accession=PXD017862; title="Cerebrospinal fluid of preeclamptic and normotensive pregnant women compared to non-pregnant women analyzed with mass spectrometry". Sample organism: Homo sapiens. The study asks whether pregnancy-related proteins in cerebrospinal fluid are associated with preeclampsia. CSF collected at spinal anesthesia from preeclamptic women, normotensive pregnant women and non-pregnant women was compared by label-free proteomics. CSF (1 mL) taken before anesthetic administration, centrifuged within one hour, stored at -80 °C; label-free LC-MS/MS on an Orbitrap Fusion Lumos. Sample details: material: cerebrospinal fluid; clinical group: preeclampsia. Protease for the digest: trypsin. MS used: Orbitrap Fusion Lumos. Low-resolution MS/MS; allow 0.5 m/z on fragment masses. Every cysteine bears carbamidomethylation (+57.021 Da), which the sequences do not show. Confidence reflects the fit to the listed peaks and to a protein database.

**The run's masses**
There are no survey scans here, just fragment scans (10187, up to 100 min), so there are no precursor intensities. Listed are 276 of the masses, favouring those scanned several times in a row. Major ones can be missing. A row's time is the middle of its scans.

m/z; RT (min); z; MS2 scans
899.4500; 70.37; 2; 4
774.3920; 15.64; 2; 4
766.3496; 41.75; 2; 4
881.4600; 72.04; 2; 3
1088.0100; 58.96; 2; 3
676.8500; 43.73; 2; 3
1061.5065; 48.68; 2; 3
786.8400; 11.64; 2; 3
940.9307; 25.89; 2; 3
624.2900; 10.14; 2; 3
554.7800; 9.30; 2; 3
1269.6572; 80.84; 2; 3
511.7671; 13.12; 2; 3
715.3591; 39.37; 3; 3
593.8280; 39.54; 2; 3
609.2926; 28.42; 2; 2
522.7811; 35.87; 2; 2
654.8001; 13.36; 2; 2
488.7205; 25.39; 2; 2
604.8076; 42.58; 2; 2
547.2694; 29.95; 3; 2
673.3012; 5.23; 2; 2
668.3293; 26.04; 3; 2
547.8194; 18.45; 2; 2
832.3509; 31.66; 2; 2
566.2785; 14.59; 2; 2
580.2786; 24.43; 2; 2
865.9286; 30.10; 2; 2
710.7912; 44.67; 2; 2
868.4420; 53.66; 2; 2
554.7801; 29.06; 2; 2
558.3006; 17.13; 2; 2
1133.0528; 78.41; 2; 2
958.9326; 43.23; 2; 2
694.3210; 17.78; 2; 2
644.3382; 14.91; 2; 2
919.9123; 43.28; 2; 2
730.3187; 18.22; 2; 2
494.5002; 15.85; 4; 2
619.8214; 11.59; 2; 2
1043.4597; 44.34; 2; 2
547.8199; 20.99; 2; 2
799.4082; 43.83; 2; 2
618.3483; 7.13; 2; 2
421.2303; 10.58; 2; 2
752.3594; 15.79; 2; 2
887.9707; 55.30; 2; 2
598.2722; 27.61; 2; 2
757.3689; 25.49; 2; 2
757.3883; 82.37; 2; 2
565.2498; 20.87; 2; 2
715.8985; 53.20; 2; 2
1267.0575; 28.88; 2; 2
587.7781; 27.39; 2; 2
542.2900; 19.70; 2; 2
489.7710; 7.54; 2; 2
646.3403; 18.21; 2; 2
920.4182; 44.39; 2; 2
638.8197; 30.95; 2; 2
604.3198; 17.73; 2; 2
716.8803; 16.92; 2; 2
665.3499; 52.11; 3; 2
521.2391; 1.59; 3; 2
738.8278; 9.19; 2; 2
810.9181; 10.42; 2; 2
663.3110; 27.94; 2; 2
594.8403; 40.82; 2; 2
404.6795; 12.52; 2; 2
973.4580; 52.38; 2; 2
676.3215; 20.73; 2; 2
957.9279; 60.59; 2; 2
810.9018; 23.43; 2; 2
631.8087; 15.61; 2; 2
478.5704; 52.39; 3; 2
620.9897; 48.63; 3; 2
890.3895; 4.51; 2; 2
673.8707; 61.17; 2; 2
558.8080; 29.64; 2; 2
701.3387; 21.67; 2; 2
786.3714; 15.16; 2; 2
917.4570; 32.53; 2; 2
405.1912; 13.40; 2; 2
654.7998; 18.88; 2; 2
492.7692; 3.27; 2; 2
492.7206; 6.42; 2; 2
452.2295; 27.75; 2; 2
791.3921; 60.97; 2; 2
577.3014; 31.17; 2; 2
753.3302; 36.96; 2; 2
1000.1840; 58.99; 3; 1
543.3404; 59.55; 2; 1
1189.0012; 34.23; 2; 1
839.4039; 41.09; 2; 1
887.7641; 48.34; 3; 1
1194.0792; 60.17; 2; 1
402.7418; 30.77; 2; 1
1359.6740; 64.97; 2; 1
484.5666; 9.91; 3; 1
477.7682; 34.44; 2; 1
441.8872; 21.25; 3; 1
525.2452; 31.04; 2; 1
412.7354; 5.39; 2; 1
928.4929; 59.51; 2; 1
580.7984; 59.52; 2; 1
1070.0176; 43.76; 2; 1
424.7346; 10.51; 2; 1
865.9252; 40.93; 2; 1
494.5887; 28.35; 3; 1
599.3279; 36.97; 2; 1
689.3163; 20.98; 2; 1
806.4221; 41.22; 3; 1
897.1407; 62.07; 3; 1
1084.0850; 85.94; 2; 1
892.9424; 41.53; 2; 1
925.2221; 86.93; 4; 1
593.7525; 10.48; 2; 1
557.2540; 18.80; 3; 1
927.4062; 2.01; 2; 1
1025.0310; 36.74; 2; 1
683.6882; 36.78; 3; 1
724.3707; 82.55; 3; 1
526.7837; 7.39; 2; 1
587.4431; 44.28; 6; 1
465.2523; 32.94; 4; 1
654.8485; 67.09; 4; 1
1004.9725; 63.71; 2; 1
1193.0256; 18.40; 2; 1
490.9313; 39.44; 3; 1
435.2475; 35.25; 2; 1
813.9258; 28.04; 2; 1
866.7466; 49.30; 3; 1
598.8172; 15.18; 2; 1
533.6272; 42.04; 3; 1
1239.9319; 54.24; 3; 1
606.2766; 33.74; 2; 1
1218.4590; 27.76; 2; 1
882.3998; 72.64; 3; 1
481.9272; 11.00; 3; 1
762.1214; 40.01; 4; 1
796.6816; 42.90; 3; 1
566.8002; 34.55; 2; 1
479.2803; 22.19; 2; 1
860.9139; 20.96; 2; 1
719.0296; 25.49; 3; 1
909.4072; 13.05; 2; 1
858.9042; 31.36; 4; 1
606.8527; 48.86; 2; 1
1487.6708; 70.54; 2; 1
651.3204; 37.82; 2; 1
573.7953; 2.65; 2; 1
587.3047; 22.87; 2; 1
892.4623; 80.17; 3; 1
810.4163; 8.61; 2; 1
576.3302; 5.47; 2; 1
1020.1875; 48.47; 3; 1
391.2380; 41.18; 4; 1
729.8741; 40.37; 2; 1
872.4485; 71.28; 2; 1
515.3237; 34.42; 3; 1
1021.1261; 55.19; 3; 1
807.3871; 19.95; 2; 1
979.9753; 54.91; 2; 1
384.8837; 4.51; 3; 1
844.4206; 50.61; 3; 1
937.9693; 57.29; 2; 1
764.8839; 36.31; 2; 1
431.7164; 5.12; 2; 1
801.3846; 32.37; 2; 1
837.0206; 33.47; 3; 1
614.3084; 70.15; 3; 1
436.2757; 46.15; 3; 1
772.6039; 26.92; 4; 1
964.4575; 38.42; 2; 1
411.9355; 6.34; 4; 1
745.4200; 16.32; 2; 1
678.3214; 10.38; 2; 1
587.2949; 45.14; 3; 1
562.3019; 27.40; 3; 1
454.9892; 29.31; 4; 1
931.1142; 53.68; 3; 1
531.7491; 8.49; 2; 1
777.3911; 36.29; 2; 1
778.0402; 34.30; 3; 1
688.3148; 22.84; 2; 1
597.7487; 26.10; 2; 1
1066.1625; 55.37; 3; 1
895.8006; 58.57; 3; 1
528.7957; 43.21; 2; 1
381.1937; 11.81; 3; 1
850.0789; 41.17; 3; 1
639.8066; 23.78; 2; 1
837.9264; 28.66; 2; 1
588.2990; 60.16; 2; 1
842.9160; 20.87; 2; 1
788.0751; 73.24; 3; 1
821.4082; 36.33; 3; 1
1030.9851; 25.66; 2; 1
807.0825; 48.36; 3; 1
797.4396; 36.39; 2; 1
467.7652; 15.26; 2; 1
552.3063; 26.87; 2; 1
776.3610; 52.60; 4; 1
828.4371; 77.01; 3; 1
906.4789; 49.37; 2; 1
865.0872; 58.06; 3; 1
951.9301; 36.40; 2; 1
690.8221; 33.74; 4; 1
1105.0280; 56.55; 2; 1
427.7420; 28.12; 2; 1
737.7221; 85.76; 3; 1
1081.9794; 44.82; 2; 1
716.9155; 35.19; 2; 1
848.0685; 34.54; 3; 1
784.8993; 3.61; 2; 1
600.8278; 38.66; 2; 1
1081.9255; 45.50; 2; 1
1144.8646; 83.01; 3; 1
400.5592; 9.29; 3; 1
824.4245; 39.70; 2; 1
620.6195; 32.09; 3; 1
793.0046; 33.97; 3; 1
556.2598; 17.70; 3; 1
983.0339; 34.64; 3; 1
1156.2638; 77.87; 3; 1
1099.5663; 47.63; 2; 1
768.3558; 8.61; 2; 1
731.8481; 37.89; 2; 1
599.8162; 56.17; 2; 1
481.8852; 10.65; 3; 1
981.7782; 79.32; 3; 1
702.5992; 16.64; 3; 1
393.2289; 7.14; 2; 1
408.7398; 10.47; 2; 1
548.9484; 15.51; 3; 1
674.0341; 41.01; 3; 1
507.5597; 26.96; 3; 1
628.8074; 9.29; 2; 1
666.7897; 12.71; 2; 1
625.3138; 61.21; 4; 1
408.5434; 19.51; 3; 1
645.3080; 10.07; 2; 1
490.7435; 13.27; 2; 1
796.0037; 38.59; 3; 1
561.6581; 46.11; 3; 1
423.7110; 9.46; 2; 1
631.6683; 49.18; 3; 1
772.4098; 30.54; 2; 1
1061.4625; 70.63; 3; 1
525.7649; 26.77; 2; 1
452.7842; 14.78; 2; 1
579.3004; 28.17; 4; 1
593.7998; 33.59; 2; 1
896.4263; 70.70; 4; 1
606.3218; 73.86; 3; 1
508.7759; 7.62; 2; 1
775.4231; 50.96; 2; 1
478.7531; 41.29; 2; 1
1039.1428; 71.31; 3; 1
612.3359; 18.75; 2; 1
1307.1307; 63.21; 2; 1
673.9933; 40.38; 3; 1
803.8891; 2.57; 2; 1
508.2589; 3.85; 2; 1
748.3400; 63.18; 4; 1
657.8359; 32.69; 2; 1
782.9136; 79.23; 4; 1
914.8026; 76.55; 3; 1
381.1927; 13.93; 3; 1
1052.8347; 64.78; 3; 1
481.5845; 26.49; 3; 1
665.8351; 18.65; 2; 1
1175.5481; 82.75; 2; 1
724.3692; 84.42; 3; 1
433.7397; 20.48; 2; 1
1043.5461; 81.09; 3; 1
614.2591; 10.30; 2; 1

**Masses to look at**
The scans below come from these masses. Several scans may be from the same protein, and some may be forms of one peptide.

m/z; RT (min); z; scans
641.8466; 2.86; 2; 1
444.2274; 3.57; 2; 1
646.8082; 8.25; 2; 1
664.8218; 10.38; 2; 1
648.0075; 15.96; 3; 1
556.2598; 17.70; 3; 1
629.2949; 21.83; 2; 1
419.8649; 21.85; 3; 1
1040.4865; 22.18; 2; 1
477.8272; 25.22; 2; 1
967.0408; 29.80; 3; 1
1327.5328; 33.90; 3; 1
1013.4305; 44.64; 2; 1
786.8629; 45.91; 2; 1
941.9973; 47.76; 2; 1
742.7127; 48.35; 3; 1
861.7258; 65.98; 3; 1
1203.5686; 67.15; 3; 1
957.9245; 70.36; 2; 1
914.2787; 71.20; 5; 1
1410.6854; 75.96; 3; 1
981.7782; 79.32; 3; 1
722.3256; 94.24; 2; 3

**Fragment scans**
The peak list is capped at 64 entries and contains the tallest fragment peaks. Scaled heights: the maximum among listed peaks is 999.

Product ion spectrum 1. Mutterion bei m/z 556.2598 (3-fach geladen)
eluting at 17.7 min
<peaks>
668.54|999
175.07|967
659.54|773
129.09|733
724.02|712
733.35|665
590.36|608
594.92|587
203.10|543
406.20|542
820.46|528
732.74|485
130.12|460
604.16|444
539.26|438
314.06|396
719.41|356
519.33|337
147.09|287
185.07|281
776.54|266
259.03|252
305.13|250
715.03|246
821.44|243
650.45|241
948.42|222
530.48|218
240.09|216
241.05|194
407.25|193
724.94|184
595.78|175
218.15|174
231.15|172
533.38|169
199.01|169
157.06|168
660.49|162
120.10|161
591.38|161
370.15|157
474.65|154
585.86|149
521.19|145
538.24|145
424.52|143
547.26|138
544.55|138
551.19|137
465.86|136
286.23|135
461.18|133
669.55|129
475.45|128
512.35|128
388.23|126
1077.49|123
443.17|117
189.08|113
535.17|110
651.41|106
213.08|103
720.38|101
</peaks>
Proposed peptide: DSEGALYPDGTSGRNK
Certainty: secure
Next best: none close
Explained peaks: y1-18 129.09, y1 147.09, a2 175.07, b2-18 185.07, b2 203.10, b3-18 314.06, y11^2 604.16, y13^2 668.54, y7 719.41, y7 M+1 720.38, y14^2 733.35, y15^2 776.54, b9 948.42

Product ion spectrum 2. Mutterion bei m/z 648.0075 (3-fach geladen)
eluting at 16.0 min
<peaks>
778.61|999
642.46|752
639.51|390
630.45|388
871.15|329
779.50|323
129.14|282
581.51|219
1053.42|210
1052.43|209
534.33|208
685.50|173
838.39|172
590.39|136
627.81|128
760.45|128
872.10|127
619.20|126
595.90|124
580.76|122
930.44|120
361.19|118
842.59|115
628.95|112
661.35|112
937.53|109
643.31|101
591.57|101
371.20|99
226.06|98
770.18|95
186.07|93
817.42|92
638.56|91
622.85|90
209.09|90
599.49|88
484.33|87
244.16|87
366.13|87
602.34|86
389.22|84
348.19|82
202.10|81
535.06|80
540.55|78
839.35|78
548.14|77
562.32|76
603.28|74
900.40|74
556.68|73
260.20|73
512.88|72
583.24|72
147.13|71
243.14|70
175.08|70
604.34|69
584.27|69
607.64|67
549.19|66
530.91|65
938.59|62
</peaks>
Proposed peptide: SNGKWDRPQIVCTKPR
Certainty: secure
Next best: none close
Explained peaks: y1 175.08, b2 202.10, y4-17 484.33, y13^3 562.32, y10^2 627.81, y5 661.35, y11^2 685.50, y6 760.45, y12^2 778.61, y13^2 842.59, y14^2 871.15

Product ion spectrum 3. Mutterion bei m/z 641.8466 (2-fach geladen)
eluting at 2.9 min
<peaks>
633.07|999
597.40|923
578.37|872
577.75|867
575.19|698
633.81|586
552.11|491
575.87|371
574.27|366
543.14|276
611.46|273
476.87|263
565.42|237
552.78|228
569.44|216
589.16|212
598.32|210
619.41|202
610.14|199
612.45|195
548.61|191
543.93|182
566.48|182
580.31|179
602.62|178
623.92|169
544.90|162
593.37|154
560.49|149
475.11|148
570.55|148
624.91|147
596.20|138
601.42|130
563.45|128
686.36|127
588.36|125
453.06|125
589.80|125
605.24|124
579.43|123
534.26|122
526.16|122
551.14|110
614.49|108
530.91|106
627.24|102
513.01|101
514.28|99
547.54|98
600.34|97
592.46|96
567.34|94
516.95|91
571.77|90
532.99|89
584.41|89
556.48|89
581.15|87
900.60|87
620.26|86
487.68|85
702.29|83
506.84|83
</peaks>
Proposed peptide: RPEASSPARPSK
Certainty: probable
Next best: none close
Explained peaks: precursor-18^2 633.07, precursor-17^2 633.81, y9 900.60

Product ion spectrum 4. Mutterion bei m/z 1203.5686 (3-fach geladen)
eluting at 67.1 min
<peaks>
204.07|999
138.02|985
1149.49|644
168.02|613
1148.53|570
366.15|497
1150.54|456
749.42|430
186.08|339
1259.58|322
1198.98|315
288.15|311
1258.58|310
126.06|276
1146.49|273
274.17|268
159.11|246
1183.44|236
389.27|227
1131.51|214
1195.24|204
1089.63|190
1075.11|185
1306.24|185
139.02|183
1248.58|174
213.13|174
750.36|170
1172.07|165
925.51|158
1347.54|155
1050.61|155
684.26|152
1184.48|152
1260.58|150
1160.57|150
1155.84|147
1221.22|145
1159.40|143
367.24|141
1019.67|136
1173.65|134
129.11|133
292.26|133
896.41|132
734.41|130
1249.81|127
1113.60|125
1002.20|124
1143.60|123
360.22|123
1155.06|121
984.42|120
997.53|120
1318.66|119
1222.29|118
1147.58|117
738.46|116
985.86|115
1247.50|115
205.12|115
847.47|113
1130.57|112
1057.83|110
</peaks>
Proposed peptide: VIKDFMIQGGDITTGDGTGGVSIYGETFPDENFK
Certainty: probable
Next best: none close
Explained peaks: y1-18 129.11, b2 213.13, b6 734.41, y6 749.42, y6 M+1 750.36, b7 847.47, y7 896.41, b18^2 925.51, y8 997.53, b10 1089.63, y22^2 1146.49, y10 1183.44, y10 M+1 1184.48

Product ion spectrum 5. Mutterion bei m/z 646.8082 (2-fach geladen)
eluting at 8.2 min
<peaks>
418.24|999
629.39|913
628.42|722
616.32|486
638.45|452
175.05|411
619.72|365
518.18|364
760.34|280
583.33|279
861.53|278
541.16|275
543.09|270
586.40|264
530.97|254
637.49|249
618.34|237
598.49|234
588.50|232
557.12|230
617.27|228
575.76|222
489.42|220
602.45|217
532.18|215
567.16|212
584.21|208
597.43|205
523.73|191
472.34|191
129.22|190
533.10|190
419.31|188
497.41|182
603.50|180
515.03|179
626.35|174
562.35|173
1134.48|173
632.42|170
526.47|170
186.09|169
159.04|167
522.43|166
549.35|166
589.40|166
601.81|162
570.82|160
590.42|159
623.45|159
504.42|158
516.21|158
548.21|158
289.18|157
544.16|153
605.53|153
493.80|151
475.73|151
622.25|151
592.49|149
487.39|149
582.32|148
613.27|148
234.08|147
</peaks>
Proposed peptide: GTGSETNQETLR
Certainty: secure
Next best: none close
Explained peaks: b2 159.04, y1 175.05, y4 518.18, y11^2 618.34, y6 760.34, y7 861.53, y10 1134.48

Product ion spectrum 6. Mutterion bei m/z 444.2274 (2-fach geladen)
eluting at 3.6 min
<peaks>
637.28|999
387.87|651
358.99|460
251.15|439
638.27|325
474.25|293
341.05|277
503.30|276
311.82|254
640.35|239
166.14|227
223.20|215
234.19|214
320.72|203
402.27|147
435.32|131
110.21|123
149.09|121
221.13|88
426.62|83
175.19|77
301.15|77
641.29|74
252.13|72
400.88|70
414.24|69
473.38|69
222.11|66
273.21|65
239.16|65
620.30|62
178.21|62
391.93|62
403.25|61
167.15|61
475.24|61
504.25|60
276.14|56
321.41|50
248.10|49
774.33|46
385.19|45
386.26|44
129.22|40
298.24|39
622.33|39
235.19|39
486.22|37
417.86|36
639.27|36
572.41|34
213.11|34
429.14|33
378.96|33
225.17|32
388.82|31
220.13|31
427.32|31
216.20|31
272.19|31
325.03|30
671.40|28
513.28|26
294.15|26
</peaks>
Proposed peptide: LHYANNR
Certainty: secure
Next best: none close
Explained peaks: imm. H 110.21, y1 175.19, a2 223.20, b2 251.15, y2-17 272.19, y3-18 385.19, y6^2 387.87, b3 414.24, precursor-18^2 435.32, y4 474.25, y4 M+1 475.24, y5-17 620.30, y5 637.28, y5 M+1 638.27, y6 774.33

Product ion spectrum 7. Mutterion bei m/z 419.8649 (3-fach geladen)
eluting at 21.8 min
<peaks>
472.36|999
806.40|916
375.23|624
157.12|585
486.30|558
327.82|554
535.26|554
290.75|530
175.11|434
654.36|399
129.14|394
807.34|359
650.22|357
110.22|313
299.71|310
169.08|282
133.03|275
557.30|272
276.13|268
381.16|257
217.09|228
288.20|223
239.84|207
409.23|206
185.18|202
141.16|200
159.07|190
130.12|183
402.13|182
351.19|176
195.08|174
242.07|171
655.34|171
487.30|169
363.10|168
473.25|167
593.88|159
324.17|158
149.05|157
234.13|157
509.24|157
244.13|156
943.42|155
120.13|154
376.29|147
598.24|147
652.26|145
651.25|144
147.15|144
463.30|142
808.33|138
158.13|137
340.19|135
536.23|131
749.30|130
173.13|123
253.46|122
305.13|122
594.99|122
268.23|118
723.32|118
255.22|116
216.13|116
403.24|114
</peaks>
Proposed peptide: AGWHGVDCSIR
Certainty: secure
Next best: none close
Explained peaks: imm. H 110.22, b2 129.14, y1-18 157.12, imm. W 159.07, y1 175.11, b5^2 255.22, y4^2 268.23, y2 288.20, b6^2 305.13, y3 375.23, y3 M+1 376.29, y8^2 472.36, b5 509.24, y4 535.26, y4 M+1 536.23, y10^2 593.88, y5 650.22, y5 M+1 651.25, b7 723.32, y6 749.30, y7 806.40, y7 M+1 807.34, y8 943.42

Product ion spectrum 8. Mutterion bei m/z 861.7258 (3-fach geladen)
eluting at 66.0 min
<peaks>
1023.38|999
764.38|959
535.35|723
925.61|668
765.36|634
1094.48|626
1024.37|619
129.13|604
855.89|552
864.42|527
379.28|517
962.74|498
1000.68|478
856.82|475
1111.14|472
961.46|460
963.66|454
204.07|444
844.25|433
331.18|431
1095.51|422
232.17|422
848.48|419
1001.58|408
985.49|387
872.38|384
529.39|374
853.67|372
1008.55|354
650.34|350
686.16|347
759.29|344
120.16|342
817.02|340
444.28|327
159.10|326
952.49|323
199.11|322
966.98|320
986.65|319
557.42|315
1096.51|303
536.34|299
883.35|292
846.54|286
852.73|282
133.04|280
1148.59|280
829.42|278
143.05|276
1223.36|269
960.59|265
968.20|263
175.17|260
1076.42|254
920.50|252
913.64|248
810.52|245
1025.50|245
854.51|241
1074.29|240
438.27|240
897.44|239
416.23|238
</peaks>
Proposed peptide: LGCLLEEGLCGASEACVNDGVFGR
Certainty: secure
Next best: none close
Explained peaks: imm. F 120.16, a2 143.05, y1 175.17, y2 232.17, b3 331.18, y3 379.28, a4 416.23, b4 444.28, y5 535.35, y5 M+1 536.34, b5 557.42, y6 650.34, y7 764.38, precursor-18^3 855.89, b8 872.38, b9 985.49, y9 1023.38, y9 M+1 1024.37, y10-18 1076.42, y10 1094.48, y10 M+1 1095.51

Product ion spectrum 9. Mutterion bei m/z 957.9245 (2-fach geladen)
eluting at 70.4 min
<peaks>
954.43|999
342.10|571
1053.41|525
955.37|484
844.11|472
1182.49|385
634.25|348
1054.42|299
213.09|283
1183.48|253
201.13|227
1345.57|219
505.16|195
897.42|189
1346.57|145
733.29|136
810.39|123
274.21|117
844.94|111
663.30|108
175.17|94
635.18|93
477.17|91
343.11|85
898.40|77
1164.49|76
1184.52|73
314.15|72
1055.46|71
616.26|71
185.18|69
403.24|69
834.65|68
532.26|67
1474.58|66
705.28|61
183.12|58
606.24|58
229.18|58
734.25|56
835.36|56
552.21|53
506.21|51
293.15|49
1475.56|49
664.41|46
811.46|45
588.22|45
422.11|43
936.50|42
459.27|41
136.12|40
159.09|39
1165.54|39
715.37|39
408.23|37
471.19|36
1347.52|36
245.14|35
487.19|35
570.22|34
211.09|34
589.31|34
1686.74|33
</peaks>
Proposed peptide: EVPDEYEVGSFMEEVR
Certainty: secure
Next best: none close
Explained peaks: imm. Y 136.12, y1 175.17, a2 201.13, b2-18 211.09, b2 229.18, y2 274.21, y3 403.24, y4 532.26, b5-18 552.21, b5 570.22, y5 663.30, y5 M+1 664.41, a6 705.28, b6-18 715.37, b6 733.29, b6 M+1 734.25, y6 810.39, y6 M+1 811.46, y14^2 844.11, y7 897.42, y7 M+1 898.40, y8-18 936.50, y8 954.43, y8 M+1 955.37, y9 1053.41, y9 M+1 1054.42, y10-18 1164.49, y10 1182.49, y10 M+1 1183.48, y11 1345.57, y11 M+1 1346.57, y12 1474.58, y12 M+1 1475.56, y14 1686.74

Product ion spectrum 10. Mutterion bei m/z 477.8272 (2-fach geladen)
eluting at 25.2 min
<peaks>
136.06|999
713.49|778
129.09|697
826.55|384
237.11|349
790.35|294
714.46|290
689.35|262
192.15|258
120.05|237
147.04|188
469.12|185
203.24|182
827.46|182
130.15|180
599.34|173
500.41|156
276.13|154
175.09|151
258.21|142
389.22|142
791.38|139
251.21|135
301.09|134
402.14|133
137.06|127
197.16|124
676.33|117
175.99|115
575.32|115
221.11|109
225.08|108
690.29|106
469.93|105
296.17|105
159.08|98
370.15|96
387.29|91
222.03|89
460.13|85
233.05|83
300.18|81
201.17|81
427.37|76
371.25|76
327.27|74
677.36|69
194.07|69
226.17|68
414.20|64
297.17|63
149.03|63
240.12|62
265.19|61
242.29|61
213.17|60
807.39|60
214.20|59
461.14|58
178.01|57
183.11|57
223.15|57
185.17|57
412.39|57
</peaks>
Proposed peptide: KINVIVLR
Certainty: probable
Next best: none close
Explained peaks: y1 175.09, b2-17 225.08, b2 242.29, y5^2 300.18, y3 387.29, a4 427.37, y4 500.41, y5 599.34, y6 713.49, y6 M+1 714.46, y7 826.55, y7 M+1 827.46

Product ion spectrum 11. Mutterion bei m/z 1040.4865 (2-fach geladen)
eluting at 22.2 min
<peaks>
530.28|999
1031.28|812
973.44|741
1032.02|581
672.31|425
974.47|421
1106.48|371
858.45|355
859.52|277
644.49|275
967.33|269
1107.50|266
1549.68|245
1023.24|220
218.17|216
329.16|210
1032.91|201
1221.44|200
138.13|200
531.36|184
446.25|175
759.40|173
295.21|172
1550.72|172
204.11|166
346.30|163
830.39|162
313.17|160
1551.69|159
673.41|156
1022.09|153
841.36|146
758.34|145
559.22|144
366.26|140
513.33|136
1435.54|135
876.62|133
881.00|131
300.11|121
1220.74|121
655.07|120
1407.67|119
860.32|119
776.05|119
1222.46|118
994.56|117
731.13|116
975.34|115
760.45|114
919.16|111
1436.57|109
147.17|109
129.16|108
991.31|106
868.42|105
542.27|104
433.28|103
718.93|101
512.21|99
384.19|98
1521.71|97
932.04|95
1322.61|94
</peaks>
Proposed peptide: CREILSVDCSTNNPSQAK with an M+1 precursor
Certainty: probable
Next best: none close
Explained peaks: y1-18 129.16, y1 147.17, y2 218.17, b2-17 300.11, y3-17 329.16, y3 346.30, y4 433.28, b3 446.25, y5-18 512.21, y5-17 513.33, y5 530.28, y5 M+1 531.36, b4-17 542.27, b4 559.22, y6 or a5 644.49, b5 672.31, b5 M+1 673.41, y7 758.34, b6 759.40, a7 830.39, b7-17 or y8-18 841.36, b7 858.45, b8 973.44, b8 M+1 974.47, precursor-18^2 1031.28, y10 1106.48, y10 M+1 1107.50, y11 1221.44, y11 M+1 1222.46, y13 1407.67, b12 1435.54, b12 M+1 1436.57, a13 1521.71, b13 1549.68, b13 M+1 1550.72

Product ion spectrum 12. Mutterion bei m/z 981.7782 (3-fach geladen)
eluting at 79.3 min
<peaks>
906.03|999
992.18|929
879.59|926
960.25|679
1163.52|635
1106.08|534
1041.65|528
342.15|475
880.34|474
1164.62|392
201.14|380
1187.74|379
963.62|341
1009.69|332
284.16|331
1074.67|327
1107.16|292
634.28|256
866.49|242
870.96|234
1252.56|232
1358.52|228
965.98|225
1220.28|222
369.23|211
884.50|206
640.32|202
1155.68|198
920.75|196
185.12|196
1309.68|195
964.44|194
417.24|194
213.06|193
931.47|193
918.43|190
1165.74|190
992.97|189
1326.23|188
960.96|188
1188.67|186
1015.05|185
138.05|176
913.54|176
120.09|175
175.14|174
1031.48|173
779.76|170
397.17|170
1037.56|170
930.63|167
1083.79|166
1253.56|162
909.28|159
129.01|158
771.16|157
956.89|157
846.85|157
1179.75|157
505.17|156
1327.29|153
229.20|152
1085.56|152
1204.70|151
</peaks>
Against scan 9, this peptide measures about 1028.48 Da heavier. Shared peaks include scan 9's b2 and y1. Shifted by that mass, divided by the ion's charge: scan 9's y14^2 to 1358.52 (y22^2 here).
Proposed peptide: EVPDEYEVGSFM(ox)EEVRQELEDLER
Certainty: secure
Next best: none close
Explained peaks: imm. F 120.09, y1 175.14, a2 201.14, b2 229.20, y3 417.24, y13^2 846.85, y22^3 906.03, b16^2 956.89, y15^2 963.62, y16^2 992.18, y8 1031.48, y17^2 1041.65, b18^2 1085.56, y18^2 1106.08, y9 or y19^2 1187.74, b11 1252.56, b11 M+1 1253.56, y21^2 1309.68, y22^2 1358.52

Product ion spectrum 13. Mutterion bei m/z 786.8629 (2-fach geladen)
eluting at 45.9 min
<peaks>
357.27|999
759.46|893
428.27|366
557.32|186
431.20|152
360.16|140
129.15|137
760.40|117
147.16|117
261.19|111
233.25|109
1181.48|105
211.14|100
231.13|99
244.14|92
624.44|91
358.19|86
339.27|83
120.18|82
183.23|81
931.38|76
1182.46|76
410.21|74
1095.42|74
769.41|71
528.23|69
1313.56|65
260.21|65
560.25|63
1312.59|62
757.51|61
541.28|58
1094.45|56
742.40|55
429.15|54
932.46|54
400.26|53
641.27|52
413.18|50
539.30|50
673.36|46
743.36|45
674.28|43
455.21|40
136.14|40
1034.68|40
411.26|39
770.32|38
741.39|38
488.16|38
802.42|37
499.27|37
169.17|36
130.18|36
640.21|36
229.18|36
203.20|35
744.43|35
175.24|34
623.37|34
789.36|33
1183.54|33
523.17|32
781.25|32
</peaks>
Proposed peptide: IFMSYEEICPQR
Certainty: probable
Next best: none close
Explained peaks: imm. F 120.18, imm. Y 136.14, y1 175.24, a2 233.25, b2-17 244.14, b2 261.19, y3 400.26, y4 560.25, b5-18 624.44, y5 673.36, y6 802.42, y7 931.38, y7 M+1 932.46, y8 1094.45, y9 1181.48, y9 M+1 1182.46, y10 1312.59

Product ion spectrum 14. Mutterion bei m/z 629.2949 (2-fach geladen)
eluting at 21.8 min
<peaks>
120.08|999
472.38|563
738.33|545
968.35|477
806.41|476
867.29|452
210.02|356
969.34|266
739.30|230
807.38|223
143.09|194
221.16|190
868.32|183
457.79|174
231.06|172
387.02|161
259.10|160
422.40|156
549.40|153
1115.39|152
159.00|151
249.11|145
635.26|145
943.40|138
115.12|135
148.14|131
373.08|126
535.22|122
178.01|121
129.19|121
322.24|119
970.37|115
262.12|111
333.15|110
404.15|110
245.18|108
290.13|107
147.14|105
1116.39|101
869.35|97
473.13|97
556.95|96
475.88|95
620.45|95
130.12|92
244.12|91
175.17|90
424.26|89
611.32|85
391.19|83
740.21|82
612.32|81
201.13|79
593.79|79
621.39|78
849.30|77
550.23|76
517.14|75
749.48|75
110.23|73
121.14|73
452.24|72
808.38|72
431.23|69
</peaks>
Same neutral mass as scan 7, at another charge and at about the same time. The peaks in common include that scan's b2, y1, y4, y6, y7, y8, y8^2 and y10^2.
Proposed peptide: AGWHGVDCSIR
Certainty: secure
Next best: none close
Explained peaks: imm. H 110.23, b2 129.19, imm. W 159.00, y1 175.17, a4 424.26, b4 452.24, y8^2 472.38, y4-18 517.14, y4 535.22, y10^2 593.79, precursor-18^2 620.45, y6 749.48, y7 806.41, y7 M+1 807.38, y8 943.40

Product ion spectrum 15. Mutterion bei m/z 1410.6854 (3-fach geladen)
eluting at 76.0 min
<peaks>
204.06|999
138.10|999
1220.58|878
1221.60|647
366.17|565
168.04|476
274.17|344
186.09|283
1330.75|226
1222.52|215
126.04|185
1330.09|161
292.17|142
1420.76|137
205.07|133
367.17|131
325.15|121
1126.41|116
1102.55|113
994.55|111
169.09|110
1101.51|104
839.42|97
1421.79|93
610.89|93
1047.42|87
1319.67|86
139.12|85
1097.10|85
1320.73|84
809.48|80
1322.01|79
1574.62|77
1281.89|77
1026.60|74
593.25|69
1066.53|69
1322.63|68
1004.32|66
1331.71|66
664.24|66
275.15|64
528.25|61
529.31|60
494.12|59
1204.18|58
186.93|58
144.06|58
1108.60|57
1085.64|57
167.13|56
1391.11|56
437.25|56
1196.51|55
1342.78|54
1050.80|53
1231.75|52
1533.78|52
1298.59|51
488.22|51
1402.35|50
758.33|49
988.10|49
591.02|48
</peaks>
Proposed peptide: GESGYVASEGFPNLYPPNKECIWTITVPEGQTVSLSFR
Certainty: probable
Next best: none close
Explained peaks: b3 274.17, b5 494.12, b6 593.25, y11^2 610.89, b7 664.24, y7 809.48, y9 994.55, y18^2 1047.42, b11-18 1066.53, y11 1220.58, y11 M+1 1221.60, y22^2 1281.89, b23^2 1298.59, y12 1319.67, y12 M+1 1320.73, y23^2 1330.09, y13 1420.76, y13 M+1 1421.79, y14 1533.78

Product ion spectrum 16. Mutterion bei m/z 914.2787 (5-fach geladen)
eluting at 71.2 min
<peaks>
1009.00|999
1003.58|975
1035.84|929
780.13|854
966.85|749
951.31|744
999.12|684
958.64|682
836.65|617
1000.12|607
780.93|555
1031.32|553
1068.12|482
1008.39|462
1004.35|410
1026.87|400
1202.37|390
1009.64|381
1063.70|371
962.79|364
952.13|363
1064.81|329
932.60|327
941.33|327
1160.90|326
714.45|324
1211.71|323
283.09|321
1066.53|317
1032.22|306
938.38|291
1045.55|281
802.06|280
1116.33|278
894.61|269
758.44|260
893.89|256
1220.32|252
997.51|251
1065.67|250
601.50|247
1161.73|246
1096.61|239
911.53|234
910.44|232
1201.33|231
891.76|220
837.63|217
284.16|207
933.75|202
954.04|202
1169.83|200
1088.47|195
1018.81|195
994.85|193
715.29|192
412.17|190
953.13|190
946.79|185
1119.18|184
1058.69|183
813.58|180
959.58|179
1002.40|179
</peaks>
Proposed peptide: VSLARALFMEPTLLMLDEPTNHLDLNAVIWLNNYLQGWR
Certainty: uncertain
Next best: none close
Explained peaks: b25^3 941.33

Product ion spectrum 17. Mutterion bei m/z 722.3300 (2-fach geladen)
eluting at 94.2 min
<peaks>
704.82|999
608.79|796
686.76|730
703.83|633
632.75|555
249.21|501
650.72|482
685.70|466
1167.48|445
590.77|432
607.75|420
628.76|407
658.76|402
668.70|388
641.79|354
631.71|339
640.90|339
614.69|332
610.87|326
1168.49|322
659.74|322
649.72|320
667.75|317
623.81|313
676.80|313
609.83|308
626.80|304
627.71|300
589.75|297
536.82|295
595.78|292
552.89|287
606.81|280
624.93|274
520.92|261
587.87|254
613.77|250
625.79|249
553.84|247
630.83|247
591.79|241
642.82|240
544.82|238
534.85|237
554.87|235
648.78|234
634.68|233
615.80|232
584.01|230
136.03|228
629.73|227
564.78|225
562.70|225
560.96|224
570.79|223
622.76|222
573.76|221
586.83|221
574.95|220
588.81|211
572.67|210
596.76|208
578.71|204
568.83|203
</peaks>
Proposed peptide: unidentified

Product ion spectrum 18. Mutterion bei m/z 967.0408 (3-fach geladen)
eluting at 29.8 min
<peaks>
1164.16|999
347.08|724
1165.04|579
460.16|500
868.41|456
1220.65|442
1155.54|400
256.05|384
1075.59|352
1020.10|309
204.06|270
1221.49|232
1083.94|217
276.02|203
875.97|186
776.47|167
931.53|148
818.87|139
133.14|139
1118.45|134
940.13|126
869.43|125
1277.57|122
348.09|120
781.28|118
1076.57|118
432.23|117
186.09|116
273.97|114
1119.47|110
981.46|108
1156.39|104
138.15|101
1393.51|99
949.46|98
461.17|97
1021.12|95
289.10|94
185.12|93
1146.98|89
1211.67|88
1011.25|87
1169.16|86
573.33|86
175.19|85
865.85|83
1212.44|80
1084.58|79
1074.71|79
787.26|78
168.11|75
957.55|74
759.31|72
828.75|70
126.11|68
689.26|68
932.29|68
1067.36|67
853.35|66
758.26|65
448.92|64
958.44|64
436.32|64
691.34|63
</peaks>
Proposed peptide: DCALICQCQNGADCDHISGQCTCR
Certainty: secure
Next best: none close
Explained peaks: y2^2 168.11, y1 175.19, b2 276.02, b3 347.08, y3 436.32, b4 460.16, b4 M+1 461.17, b5 573.33, y19^3 776.47, y6 781.28, y14^2 818.87, y7 868.41, y7 M+1 869.43, y15^2 875.97, y16^2 940.13, y8 981.46, y17^2 1020.10, y18^2 1083.94, y9 1118.45, y9 M+1 1119.47, y19^2 1164.16, y20-18^2 1211.67, y20^2 1220.65, y11 1393.51

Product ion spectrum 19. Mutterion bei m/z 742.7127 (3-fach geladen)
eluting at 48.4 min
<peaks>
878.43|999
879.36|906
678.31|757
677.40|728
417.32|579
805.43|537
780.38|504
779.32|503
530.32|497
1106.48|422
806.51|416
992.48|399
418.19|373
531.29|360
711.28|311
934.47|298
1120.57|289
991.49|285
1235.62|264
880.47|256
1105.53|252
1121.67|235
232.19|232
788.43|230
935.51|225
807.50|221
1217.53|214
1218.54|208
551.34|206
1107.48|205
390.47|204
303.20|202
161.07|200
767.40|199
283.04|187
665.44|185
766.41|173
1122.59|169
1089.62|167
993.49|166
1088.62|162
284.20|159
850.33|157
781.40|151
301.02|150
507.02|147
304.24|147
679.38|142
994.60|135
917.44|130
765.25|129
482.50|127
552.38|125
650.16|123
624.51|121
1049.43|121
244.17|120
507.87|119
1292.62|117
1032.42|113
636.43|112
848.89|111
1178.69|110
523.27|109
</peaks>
Proposed peptide: KNSSIIGDYKQICSQLSER
Certainty: favoured
Next best: none close
Explained peaks: b4 or y10^3 417.32, b5 530.32, b12-18^2 665.44, y14^2 848.89, y7 879.36, y7 M+1 880.47, y8 992.48, y8 M+1 993.49, y18^2 1049.43, b10-18 1088.62, b10 1106.48, b10 M+1 1107.48, y9 1120.57, y9 M+1 1121.67

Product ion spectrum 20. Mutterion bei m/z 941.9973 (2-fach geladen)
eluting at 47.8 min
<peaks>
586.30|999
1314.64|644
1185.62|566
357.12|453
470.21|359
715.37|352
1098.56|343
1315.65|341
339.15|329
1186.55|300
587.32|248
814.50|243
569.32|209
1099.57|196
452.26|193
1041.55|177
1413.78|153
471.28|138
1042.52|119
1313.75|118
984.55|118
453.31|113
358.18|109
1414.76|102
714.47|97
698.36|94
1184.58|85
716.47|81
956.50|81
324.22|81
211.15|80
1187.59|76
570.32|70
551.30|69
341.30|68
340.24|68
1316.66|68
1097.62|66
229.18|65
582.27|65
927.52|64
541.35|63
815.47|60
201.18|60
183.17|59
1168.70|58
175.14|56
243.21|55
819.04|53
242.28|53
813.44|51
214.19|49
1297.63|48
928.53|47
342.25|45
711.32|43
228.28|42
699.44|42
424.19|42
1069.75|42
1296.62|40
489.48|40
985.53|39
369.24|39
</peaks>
Proposed peptide: RGGSLPSRHQTHGSHLR
Certainty: favoured
Next best: none close
Explained peaks: y1 175.14, b2 214.19, a3 243.21, b4-17 341.30, b4 358.18, b5 471.28, y5 569.32, y5 M+1 570.32, y12-18^2 or y12-17^2 698.36, b12-18 1296.62, b12 1314.64, y11 1315.65, y11 M+1 1316.66

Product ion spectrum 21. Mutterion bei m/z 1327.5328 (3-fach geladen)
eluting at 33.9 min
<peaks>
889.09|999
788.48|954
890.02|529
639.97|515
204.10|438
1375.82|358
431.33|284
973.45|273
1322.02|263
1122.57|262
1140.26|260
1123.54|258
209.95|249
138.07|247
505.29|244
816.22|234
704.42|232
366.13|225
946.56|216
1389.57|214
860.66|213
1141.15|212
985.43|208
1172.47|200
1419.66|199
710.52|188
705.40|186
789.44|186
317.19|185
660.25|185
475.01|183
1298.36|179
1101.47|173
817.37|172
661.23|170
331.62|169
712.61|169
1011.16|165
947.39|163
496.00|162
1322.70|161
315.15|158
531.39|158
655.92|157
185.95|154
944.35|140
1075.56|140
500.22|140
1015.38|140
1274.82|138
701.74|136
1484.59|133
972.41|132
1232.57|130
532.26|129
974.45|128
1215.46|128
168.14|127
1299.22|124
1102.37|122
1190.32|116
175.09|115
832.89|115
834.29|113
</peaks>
Proposed peptide: CPGCGQGVQAGCPGGCVEEEDGGSPAEGCAEAEGCLRR
Certainty: secure
Next best: none close
Explained peaks: y1 175.09, b3 315.15, y7^2 431.33, b4 475.01, y8^2 496.00, y9^2 531.39, y11^2 639.97, b6 660.25, y12^2 704.42, y14^2 788.48, b8 816.22, y16^2 860.66, y17^2 889.09, b9 944.35, y18^2 946.56, y8-17 973.45, y8-17 M+1 974.45, y19^2 1011.16, b10 1015.38, y20^2 1075.56, b22-18^2 1122.57, y21^2 1140.26, b12-17 1215.46, b12 1232.57, y24^2 1298.36, y12-18 1389.57

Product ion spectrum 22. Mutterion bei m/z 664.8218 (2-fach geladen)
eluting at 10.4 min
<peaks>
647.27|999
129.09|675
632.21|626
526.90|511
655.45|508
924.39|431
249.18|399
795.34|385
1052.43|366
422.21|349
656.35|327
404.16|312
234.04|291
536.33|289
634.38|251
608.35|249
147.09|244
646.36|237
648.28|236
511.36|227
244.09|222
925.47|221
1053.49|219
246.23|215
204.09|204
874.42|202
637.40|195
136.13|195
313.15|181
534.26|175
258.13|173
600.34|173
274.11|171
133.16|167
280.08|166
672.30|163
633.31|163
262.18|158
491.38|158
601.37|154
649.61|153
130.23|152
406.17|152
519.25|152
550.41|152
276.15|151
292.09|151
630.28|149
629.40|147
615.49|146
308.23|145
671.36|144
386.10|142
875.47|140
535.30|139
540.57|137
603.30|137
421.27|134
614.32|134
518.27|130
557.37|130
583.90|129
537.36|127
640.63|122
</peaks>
Proposed peptide: LYKEYPEGDSK
Certainty: secure
Next best: none close
Explained peaks: y1-18 129.09, imm. Y 136.13, y1 147.09, y2 234.04, a2 249.18, y4 406.17, y9^2 526.90, b4 534.26, y10^2 608.35, y6 632.21, y6 M+1 633.31, precursor-18^2 655.45, y7 795.34, y8 924.39, y8 M+1 925.47, y9 1052.43, y9 M+1 1053.49

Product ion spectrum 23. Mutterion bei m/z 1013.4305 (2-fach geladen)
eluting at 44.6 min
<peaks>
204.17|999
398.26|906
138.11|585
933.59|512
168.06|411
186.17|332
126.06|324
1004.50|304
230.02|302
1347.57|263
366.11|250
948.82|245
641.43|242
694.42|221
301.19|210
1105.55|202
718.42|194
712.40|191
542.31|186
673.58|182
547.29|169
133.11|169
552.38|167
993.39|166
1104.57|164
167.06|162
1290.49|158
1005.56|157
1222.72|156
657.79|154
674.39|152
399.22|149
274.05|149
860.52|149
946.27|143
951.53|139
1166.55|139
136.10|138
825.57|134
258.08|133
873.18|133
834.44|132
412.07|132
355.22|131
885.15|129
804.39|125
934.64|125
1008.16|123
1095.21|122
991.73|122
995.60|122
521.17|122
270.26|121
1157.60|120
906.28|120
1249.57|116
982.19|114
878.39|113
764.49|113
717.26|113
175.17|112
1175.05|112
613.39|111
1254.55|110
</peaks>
Proposed peptide: CPPGYTGAFCEDLCPPGK
Certainty: secure
Next best: none close
Explained peaks: a1 133.11, imm. Y 136.10, y2-18 186.17, y2 204.17, a2 230.02, b2 258.08, y3 301.19, b3 355.22, y4 398.26, y4 M+1 399.22, b4 412.07, a5 547.29, b8 804.39, y16^2 885.15, y17^2 933.59, b9 951.53, precursor-18^2 1004.50, y10 1222.72

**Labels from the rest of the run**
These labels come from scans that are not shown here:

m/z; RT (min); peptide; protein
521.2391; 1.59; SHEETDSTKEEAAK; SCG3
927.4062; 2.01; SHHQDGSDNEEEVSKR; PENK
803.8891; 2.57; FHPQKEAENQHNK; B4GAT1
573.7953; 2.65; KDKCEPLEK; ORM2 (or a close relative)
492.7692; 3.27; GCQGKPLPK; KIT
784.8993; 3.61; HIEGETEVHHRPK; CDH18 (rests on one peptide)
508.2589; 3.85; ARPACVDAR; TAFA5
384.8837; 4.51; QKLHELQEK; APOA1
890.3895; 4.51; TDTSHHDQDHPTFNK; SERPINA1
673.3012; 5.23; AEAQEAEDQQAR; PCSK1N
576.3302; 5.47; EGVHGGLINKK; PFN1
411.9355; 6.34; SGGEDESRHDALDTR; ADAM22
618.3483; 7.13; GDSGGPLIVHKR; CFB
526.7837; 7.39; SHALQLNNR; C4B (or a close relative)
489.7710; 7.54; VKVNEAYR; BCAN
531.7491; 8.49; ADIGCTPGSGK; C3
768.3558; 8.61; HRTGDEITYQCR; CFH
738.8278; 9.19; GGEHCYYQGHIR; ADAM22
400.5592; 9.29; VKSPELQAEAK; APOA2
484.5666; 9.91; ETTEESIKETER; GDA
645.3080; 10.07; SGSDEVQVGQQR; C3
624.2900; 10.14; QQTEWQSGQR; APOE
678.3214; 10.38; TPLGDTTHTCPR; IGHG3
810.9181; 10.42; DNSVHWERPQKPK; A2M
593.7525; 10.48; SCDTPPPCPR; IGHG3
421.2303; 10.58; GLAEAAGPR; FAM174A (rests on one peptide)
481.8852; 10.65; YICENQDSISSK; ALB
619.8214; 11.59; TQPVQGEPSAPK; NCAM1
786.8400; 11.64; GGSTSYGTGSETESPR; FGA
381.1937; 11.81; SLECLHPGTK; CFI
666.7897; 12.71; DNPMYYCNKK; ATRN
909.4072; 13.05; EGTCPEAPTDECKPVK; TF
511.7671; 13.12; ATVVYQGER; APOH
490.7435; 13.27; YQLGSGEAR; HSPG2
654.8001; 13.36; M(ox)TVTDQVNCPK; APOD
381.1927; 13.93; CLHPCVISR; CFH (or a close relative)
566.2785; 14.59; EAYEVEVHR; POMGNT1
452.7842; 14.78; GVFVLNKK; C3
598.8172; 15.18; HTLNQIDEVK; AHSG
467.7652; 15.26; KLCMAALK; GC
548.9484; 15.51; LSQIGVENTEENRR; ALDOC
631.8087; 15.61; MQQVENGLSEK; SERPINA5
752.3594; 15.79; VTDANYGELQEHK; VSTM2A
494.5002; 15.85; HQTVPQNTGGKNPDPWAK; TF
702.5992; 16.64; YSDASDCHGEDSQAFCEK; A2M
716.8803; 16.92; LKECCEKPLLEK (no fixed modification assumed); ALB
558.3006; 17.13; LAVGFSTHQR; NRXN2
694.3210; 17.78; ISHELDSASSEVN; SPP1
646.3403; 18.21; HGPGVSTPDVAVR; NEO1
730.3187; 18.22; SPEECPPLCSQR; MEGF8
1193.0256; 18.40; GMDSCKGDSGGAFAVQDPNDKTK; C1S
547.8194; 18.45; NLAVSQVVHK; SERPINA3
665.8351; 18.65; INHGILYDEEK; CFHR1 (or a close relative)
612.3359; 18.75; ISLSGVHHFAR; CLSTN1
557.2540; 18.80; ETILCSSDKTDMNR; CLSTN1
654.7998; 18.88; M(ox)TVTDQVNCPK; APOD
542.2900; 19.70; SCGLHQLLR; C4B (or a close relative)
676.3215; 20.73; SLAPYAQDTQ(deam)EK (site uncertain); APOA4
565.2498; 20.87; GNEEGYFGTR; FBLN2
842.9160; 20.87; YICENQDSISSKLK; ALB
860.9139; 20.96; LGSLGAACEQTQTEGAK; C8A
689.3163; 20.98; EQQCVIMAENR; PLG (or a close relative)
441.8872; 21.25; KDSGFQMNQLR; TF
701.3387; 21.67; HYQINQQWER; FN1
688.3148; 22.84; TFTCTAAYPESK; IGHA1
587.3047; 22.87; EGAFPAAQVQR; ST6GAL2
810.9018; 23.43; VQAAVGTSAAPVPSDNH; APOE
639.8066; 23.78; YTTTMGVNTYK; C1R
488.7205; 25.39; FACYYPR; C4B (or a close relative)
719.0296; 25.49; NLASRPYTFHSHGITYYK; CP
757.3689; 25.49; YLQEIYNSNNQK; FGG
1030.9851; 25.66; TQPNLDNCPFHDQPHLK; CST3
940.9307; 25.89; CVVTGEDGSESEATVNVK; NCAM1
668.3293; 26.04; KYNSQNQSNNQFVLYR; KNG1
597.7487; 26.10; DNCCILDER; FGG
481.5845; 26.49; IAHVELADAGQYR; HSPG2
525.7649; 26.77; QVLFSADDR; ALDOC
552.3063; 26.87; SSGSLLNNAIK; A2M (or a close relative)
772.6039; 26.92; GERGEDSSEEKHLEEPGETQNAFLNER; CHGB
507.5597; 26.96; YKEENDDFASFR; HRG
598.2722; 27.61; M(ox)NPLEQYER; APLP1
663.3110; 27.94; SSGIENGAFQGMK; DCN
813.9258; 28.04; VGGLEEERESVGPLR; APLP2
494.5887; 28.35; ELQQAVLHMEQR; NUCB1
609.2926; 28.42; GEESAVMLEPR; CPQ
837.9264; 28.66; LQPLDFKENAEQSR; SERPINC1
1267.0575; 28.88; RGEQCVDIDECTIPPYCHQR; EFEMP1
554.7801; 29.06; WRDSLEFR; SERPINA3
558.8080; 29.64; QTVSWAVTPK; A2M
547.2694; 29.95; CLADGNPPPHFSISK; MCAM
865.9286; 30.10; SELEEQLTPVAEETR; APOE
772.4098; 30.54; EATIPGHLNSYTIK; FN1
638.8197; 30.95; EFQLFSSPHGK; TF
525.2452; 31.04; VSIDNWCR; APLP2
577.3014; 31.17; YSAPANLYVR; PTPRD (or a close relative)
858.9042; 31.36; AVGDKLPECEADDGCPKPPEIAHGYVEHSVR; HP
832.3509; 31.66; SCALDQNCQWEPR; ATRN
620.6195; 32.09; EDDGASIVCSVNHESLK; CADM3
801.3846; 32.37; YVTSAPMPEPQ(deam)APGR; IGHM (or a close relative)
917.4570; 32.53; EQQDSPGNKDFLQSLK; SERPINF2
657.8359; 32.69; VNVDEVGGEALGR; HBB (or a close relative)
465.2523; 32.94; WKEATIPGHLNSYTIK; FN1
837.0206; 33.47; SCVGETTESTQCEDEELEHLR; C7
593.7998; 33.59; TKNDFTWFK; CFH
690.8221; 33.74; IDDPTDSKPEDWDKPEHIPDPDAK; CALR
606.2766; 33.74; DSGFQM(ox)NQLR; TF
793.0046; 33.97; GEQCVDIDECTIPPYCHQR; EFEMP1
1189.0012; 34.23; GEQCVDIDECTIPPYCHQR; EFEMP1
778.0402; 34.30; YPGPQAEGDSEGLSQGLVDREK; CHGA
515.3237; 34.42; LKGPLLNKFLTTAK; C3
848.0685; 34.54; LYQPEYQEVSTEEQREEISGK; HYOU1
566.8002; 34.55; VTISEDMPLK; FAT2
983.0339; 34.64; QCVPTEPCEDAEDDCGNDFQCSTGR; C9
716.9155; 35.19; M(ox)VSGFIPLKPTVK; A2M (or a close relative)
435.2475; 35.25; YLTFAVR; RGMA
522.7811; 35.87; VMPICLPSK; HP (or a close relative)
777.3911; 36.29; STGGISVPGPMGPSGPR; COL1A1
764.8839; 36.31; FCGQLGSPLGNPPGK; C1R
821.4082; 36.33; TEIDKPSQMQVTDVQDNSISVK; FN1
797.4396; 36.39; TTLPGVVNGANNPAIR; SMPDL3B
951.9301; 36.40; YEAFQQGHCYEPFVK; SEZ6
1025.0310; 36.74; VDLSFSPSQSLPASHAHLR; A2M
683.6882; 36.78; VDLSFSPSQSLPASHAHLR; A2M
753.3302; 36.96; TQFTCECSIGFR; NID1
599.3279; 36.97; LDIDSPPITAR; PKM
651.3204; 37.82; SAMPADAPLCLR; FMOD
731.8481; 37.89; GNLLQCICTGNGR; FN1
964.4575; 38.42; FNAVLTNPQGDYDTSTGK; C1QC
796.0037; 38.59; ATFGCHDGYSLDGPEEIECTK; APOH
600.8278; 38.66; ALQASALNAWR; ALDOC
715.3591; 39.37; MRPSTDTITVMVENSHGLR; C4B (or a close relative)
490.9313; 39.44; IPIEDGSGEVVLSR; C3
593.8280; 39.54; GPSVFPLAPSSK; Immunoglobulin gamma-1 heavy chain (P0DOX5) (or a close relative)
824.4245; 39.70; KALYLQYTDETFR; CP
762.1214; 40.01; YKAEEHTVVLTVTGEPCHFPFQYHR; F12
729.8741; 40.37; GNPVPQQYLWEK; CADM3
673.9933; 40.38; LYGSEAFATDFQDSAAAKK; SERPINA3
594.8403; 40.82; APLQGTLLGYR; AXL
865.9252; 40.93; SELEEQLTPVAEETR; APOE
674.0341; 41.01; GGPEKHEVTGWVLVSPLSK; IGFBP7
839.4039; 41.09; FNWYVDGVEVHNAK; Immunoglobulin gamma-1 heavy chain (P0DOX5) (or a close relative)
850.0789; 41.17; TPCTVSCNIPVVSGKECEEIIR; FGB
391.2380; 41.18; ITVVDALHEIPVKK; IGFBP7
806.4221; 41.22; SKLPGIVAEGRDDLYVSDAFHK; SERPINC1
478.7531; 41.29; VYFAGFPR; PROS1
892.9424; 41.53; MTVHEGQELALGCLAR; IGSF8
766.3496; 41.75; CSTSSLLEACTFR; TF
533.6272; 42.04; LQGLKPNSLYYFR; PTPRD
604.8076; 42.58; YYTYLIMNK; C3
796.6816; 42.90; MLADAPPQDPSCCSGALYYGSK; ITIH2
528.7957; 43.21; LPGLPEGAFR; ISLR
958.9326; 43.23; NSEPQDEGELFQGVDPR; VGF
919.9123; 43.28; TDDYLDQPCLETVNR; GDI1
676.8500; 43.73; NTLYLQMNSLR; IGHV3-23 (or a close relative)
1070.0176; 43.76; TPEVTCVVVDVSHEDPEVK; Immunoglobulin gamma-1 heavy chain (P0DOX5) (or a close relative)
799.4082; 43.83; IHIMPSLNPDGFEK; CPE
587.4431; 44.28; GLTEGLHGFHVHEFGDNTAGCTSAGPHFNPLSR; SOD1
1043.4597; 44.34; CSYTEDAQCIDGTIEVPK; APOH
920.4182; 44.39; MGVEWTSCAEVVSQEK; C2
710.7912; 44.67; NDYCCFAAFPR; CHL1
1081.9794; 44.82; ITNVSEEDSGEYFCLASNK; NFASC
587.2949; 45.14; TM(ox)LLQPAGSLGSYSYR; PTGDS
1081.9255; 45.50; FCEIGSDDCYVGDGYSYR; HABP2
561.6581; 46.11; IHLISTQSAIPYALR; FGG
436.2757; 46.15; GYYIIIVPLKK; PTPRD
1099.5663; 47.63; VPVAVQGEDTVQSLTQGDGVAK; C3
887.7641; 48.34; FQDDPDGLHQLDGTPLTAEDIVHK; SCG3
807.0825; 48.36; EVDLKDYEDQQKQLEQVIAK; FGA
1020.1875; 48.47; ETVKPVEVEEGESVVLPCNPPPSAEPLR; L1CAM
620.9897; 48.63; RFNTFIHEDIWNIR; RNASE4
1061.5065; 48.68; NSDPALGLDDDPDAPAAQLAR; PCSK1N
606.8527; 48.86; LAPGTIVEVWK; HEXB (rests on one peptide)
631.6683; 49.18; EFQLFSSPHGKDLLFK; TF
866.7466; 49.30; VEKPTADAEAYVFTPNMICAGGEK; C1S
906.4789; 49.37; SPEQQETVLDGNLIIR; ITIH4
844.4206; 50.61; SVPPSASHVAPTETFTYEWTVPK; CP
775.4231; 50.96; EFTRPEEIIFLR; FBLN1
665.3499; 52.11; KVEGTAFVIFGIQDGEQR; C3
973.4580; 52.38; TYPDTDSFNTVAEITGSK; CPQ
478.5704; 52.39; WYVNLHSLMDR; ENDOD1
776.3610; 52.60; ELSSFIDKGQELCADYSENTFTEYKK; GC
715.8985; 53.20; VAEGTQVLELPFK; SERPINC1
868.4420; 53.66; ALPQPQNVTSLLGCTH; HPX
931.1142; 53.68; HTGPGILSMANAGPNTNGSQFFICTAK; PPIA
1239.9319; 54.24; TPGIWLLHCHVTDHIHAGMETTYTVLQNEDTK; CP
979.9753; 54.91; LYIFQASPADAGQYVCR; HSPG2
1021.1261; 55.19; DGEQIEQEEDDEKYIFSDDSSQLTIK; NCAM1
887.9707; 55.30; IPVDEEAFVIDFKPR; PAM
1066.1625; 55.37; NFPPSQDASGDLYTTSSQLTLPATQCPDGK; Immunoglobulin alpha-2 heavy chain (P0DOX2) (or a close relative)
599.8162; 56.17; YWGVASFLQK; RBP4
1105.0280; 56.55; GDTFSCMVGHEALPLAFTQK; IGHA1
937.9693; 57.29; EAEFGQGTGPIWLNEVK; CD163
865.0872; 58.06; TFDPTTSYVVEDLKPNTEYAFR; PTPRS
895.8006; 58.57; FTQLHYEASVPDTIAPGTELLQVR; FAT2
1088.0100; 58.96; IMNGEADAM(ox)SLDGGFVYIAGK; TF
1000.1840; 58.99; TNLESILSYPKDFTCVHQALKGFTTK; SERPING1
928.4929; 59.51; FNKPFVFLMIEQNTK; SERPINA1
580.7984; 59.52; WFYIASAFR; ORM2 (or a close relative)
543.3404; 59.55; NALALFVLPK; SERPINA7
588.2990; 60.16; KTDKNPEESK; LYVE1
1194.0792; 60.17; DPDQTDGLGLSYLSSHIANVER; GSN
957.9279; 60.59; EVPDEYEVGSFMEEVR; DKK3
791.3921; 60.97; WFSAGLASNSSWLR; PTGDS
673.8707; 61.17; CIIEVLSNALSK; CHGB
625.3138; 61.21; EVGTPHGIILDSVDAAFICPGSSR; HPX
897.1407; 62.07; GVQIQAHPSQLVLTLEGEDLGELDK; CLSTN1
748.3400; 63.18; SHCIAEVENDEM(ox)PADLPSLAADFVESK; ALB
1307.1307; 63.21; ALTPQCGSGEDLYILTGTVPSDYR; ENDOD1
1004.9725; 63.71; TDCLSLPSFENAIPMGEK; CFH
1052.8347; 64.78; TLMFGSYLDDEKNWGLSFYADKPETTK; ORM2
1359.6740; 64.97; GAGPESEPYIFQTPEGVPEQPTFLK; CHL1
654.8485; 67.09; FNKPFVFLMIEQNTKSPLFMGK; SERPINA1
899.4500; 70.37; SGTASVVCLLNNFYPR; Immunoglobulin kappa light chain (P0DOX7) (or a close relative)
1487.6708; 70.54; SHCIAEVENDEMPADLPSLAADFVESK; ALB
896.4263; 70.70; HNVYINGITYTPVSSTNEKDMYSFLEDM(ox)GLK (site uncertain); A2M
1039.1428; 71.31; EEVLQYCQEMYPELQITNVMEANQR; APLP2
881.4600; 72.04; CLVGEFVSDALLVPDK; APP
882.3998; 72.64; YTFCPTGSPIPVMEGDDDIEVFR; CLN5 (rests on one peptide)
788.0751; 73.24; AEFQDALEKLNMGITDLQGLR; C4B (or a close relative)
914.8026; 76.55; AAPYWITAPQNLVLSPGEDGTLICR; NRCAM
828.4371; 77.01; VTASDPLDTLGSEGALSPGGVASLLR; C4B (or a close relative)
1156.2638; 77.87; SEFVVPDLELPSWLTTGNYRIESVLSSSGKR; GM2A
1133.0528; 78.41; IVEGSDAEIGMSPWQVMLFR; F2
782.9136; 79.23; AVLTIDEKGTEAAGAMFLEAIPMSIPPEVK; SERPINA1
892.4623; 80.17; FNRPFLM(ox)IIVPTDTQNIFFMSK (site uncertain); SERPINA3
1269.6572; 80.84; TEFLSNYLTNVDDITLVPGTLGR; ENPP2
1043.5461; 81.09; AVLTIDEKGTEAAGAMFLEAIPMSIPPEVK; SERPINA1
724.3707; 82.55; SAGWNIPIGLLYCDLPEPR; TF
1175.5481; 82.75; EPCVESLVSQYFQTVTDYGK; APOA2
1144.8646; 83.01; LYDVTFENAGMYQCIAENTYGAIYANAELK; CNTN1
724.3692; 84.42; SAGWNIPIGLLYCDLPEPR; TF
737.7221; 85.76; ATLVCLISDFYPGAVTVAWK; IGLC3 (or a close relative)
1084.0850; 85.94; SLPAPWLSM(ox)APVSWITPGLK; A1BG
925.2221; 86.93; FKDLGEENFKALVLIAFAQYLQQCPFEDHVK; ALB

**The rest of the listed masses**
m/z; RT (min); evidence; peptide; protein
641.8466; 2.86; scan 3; RPEASSPARPSK; PTPRN2
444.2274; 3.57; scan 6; LHYANNR; ENPP2
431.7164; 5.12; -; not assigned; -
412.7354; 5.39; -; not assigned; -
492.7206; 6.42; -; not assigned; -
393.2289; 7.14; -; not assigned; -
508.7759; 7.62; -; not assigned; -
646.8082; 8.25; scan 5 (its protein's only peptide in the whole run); GTGSETNQETLR; NRN1L (rests on one peptide)
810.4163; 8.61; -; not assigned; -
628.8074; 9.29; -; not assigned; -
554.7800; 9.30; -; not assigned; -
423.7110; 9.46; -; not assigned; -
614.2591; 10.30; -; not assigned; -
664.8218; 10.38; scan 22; LYKEYPEGDSK; WFDC1
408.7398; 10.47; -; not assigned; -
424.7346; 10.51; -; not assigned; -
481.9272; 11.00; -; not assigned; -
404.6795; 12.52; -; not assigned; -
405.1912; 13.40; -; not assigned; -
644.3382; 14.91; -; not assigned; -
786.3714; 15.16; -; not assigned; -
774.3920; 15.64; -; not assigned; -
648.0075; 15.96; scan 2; SNGKWDRPQIVCTKPR; NCAN
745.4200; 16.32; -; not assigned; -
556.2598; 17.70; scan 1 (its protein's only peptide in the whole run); DSEGALYPDGTSGRNK; HEPHL1 (rests on one peptide)
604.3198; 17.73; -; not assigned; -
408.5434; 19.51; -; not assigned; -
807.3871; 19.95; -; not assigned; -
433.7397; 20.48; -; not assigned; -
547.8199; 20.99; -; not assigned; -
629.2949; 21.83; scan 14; AGWHGVDCSIR; MEGF10
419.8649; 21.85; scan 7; AGWHGVDCSIR; MEGF10
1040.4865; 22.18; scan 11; CREILSVDCSTNNPSQAK with an M+1 precursor; CLU
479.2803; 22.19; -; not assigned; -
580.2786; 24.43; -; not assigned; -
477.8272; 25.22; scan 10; KINVIVLR; ECM2
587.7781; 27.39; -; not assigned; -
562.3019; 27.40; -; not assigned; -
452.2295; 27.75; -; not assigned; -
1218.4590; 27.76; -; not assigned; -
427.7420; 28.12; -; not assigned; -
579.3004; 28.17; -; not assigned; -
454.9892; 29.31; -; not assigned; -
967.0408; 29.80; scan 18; DCALICQCQNGADCDHISGQCTCR; MEGF10
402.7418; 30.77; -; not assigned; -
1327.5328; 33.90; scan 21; CPGCGQGVQAGCPGGCVEEEDGGSPAEGCAEAEGCLRR; IGFBP6
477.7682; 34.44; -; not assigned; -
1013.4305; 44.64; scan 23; CPPGYTGAFCEDLCPPGK; MEGF10
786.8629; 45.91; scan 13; IFMSYEEICPQR; FSTL4
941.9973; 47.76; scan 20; RGGSLPSRHQTHGSHLR (uncertain); -
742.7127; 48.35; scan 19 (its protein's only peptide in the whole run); KNSSIIGDYKQICSQLSER (uncertain); RABGAP1, if the peptide is right (rests on one peptide)
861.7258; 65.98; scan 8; LGCLLEEGLCGASEACVNDGVFGR; PTPRN2
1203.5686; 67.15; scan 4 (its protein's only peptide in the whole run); VIKDFMIQGGDITTGDGTGGVSIYGETFPDENFK; PPIC (rests on one peptide)
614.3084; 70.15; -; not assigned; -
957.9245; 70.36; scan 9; EVPDEYEVGSFMEEVR; DKK3
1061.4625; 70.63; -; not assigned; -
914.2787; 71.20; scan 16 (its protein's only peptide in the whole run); VSLARALFMEPTLLMLDEPTNHLDLNAVIWLNNYLQGWR (only a guess); ABCF1, if the peptide is right (rests on one peptide)
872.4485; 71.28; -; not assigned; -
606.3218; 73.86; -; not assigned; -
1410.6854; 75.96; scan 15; GESGYVASEGFPNLYPPNKECIWTITVPEGQTVSLSFR; PCOLCE
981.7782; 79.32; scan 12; EVPDEYEVGSFM(ox)EEVRQELEDLER; DKK3
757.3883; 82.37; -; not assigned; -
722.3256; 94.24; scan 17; not assigned; -

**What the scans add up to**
- Scans 3 and 8: 2 peptides of Receptor-type tyrosine-protein phosphatase N2 (PTPRN2, Q92932). These scans cover residues 37-60 and 119-130 of its 1015 residues.
- Scans 7, 14, 18 and 23: 3 peptides of Multiple epidermal growth factor-like domains protein 10 (MEGF10, Q96KG7). These scans cover residues 212-229, 475-485 and 754-777 of its 1140 residues.
- Scans 9 and 12: 2 peptides of Dickkopf-related protein 3 (DKK3, Q9UBP4). These scans cover residues 303-326 of its 350 residues.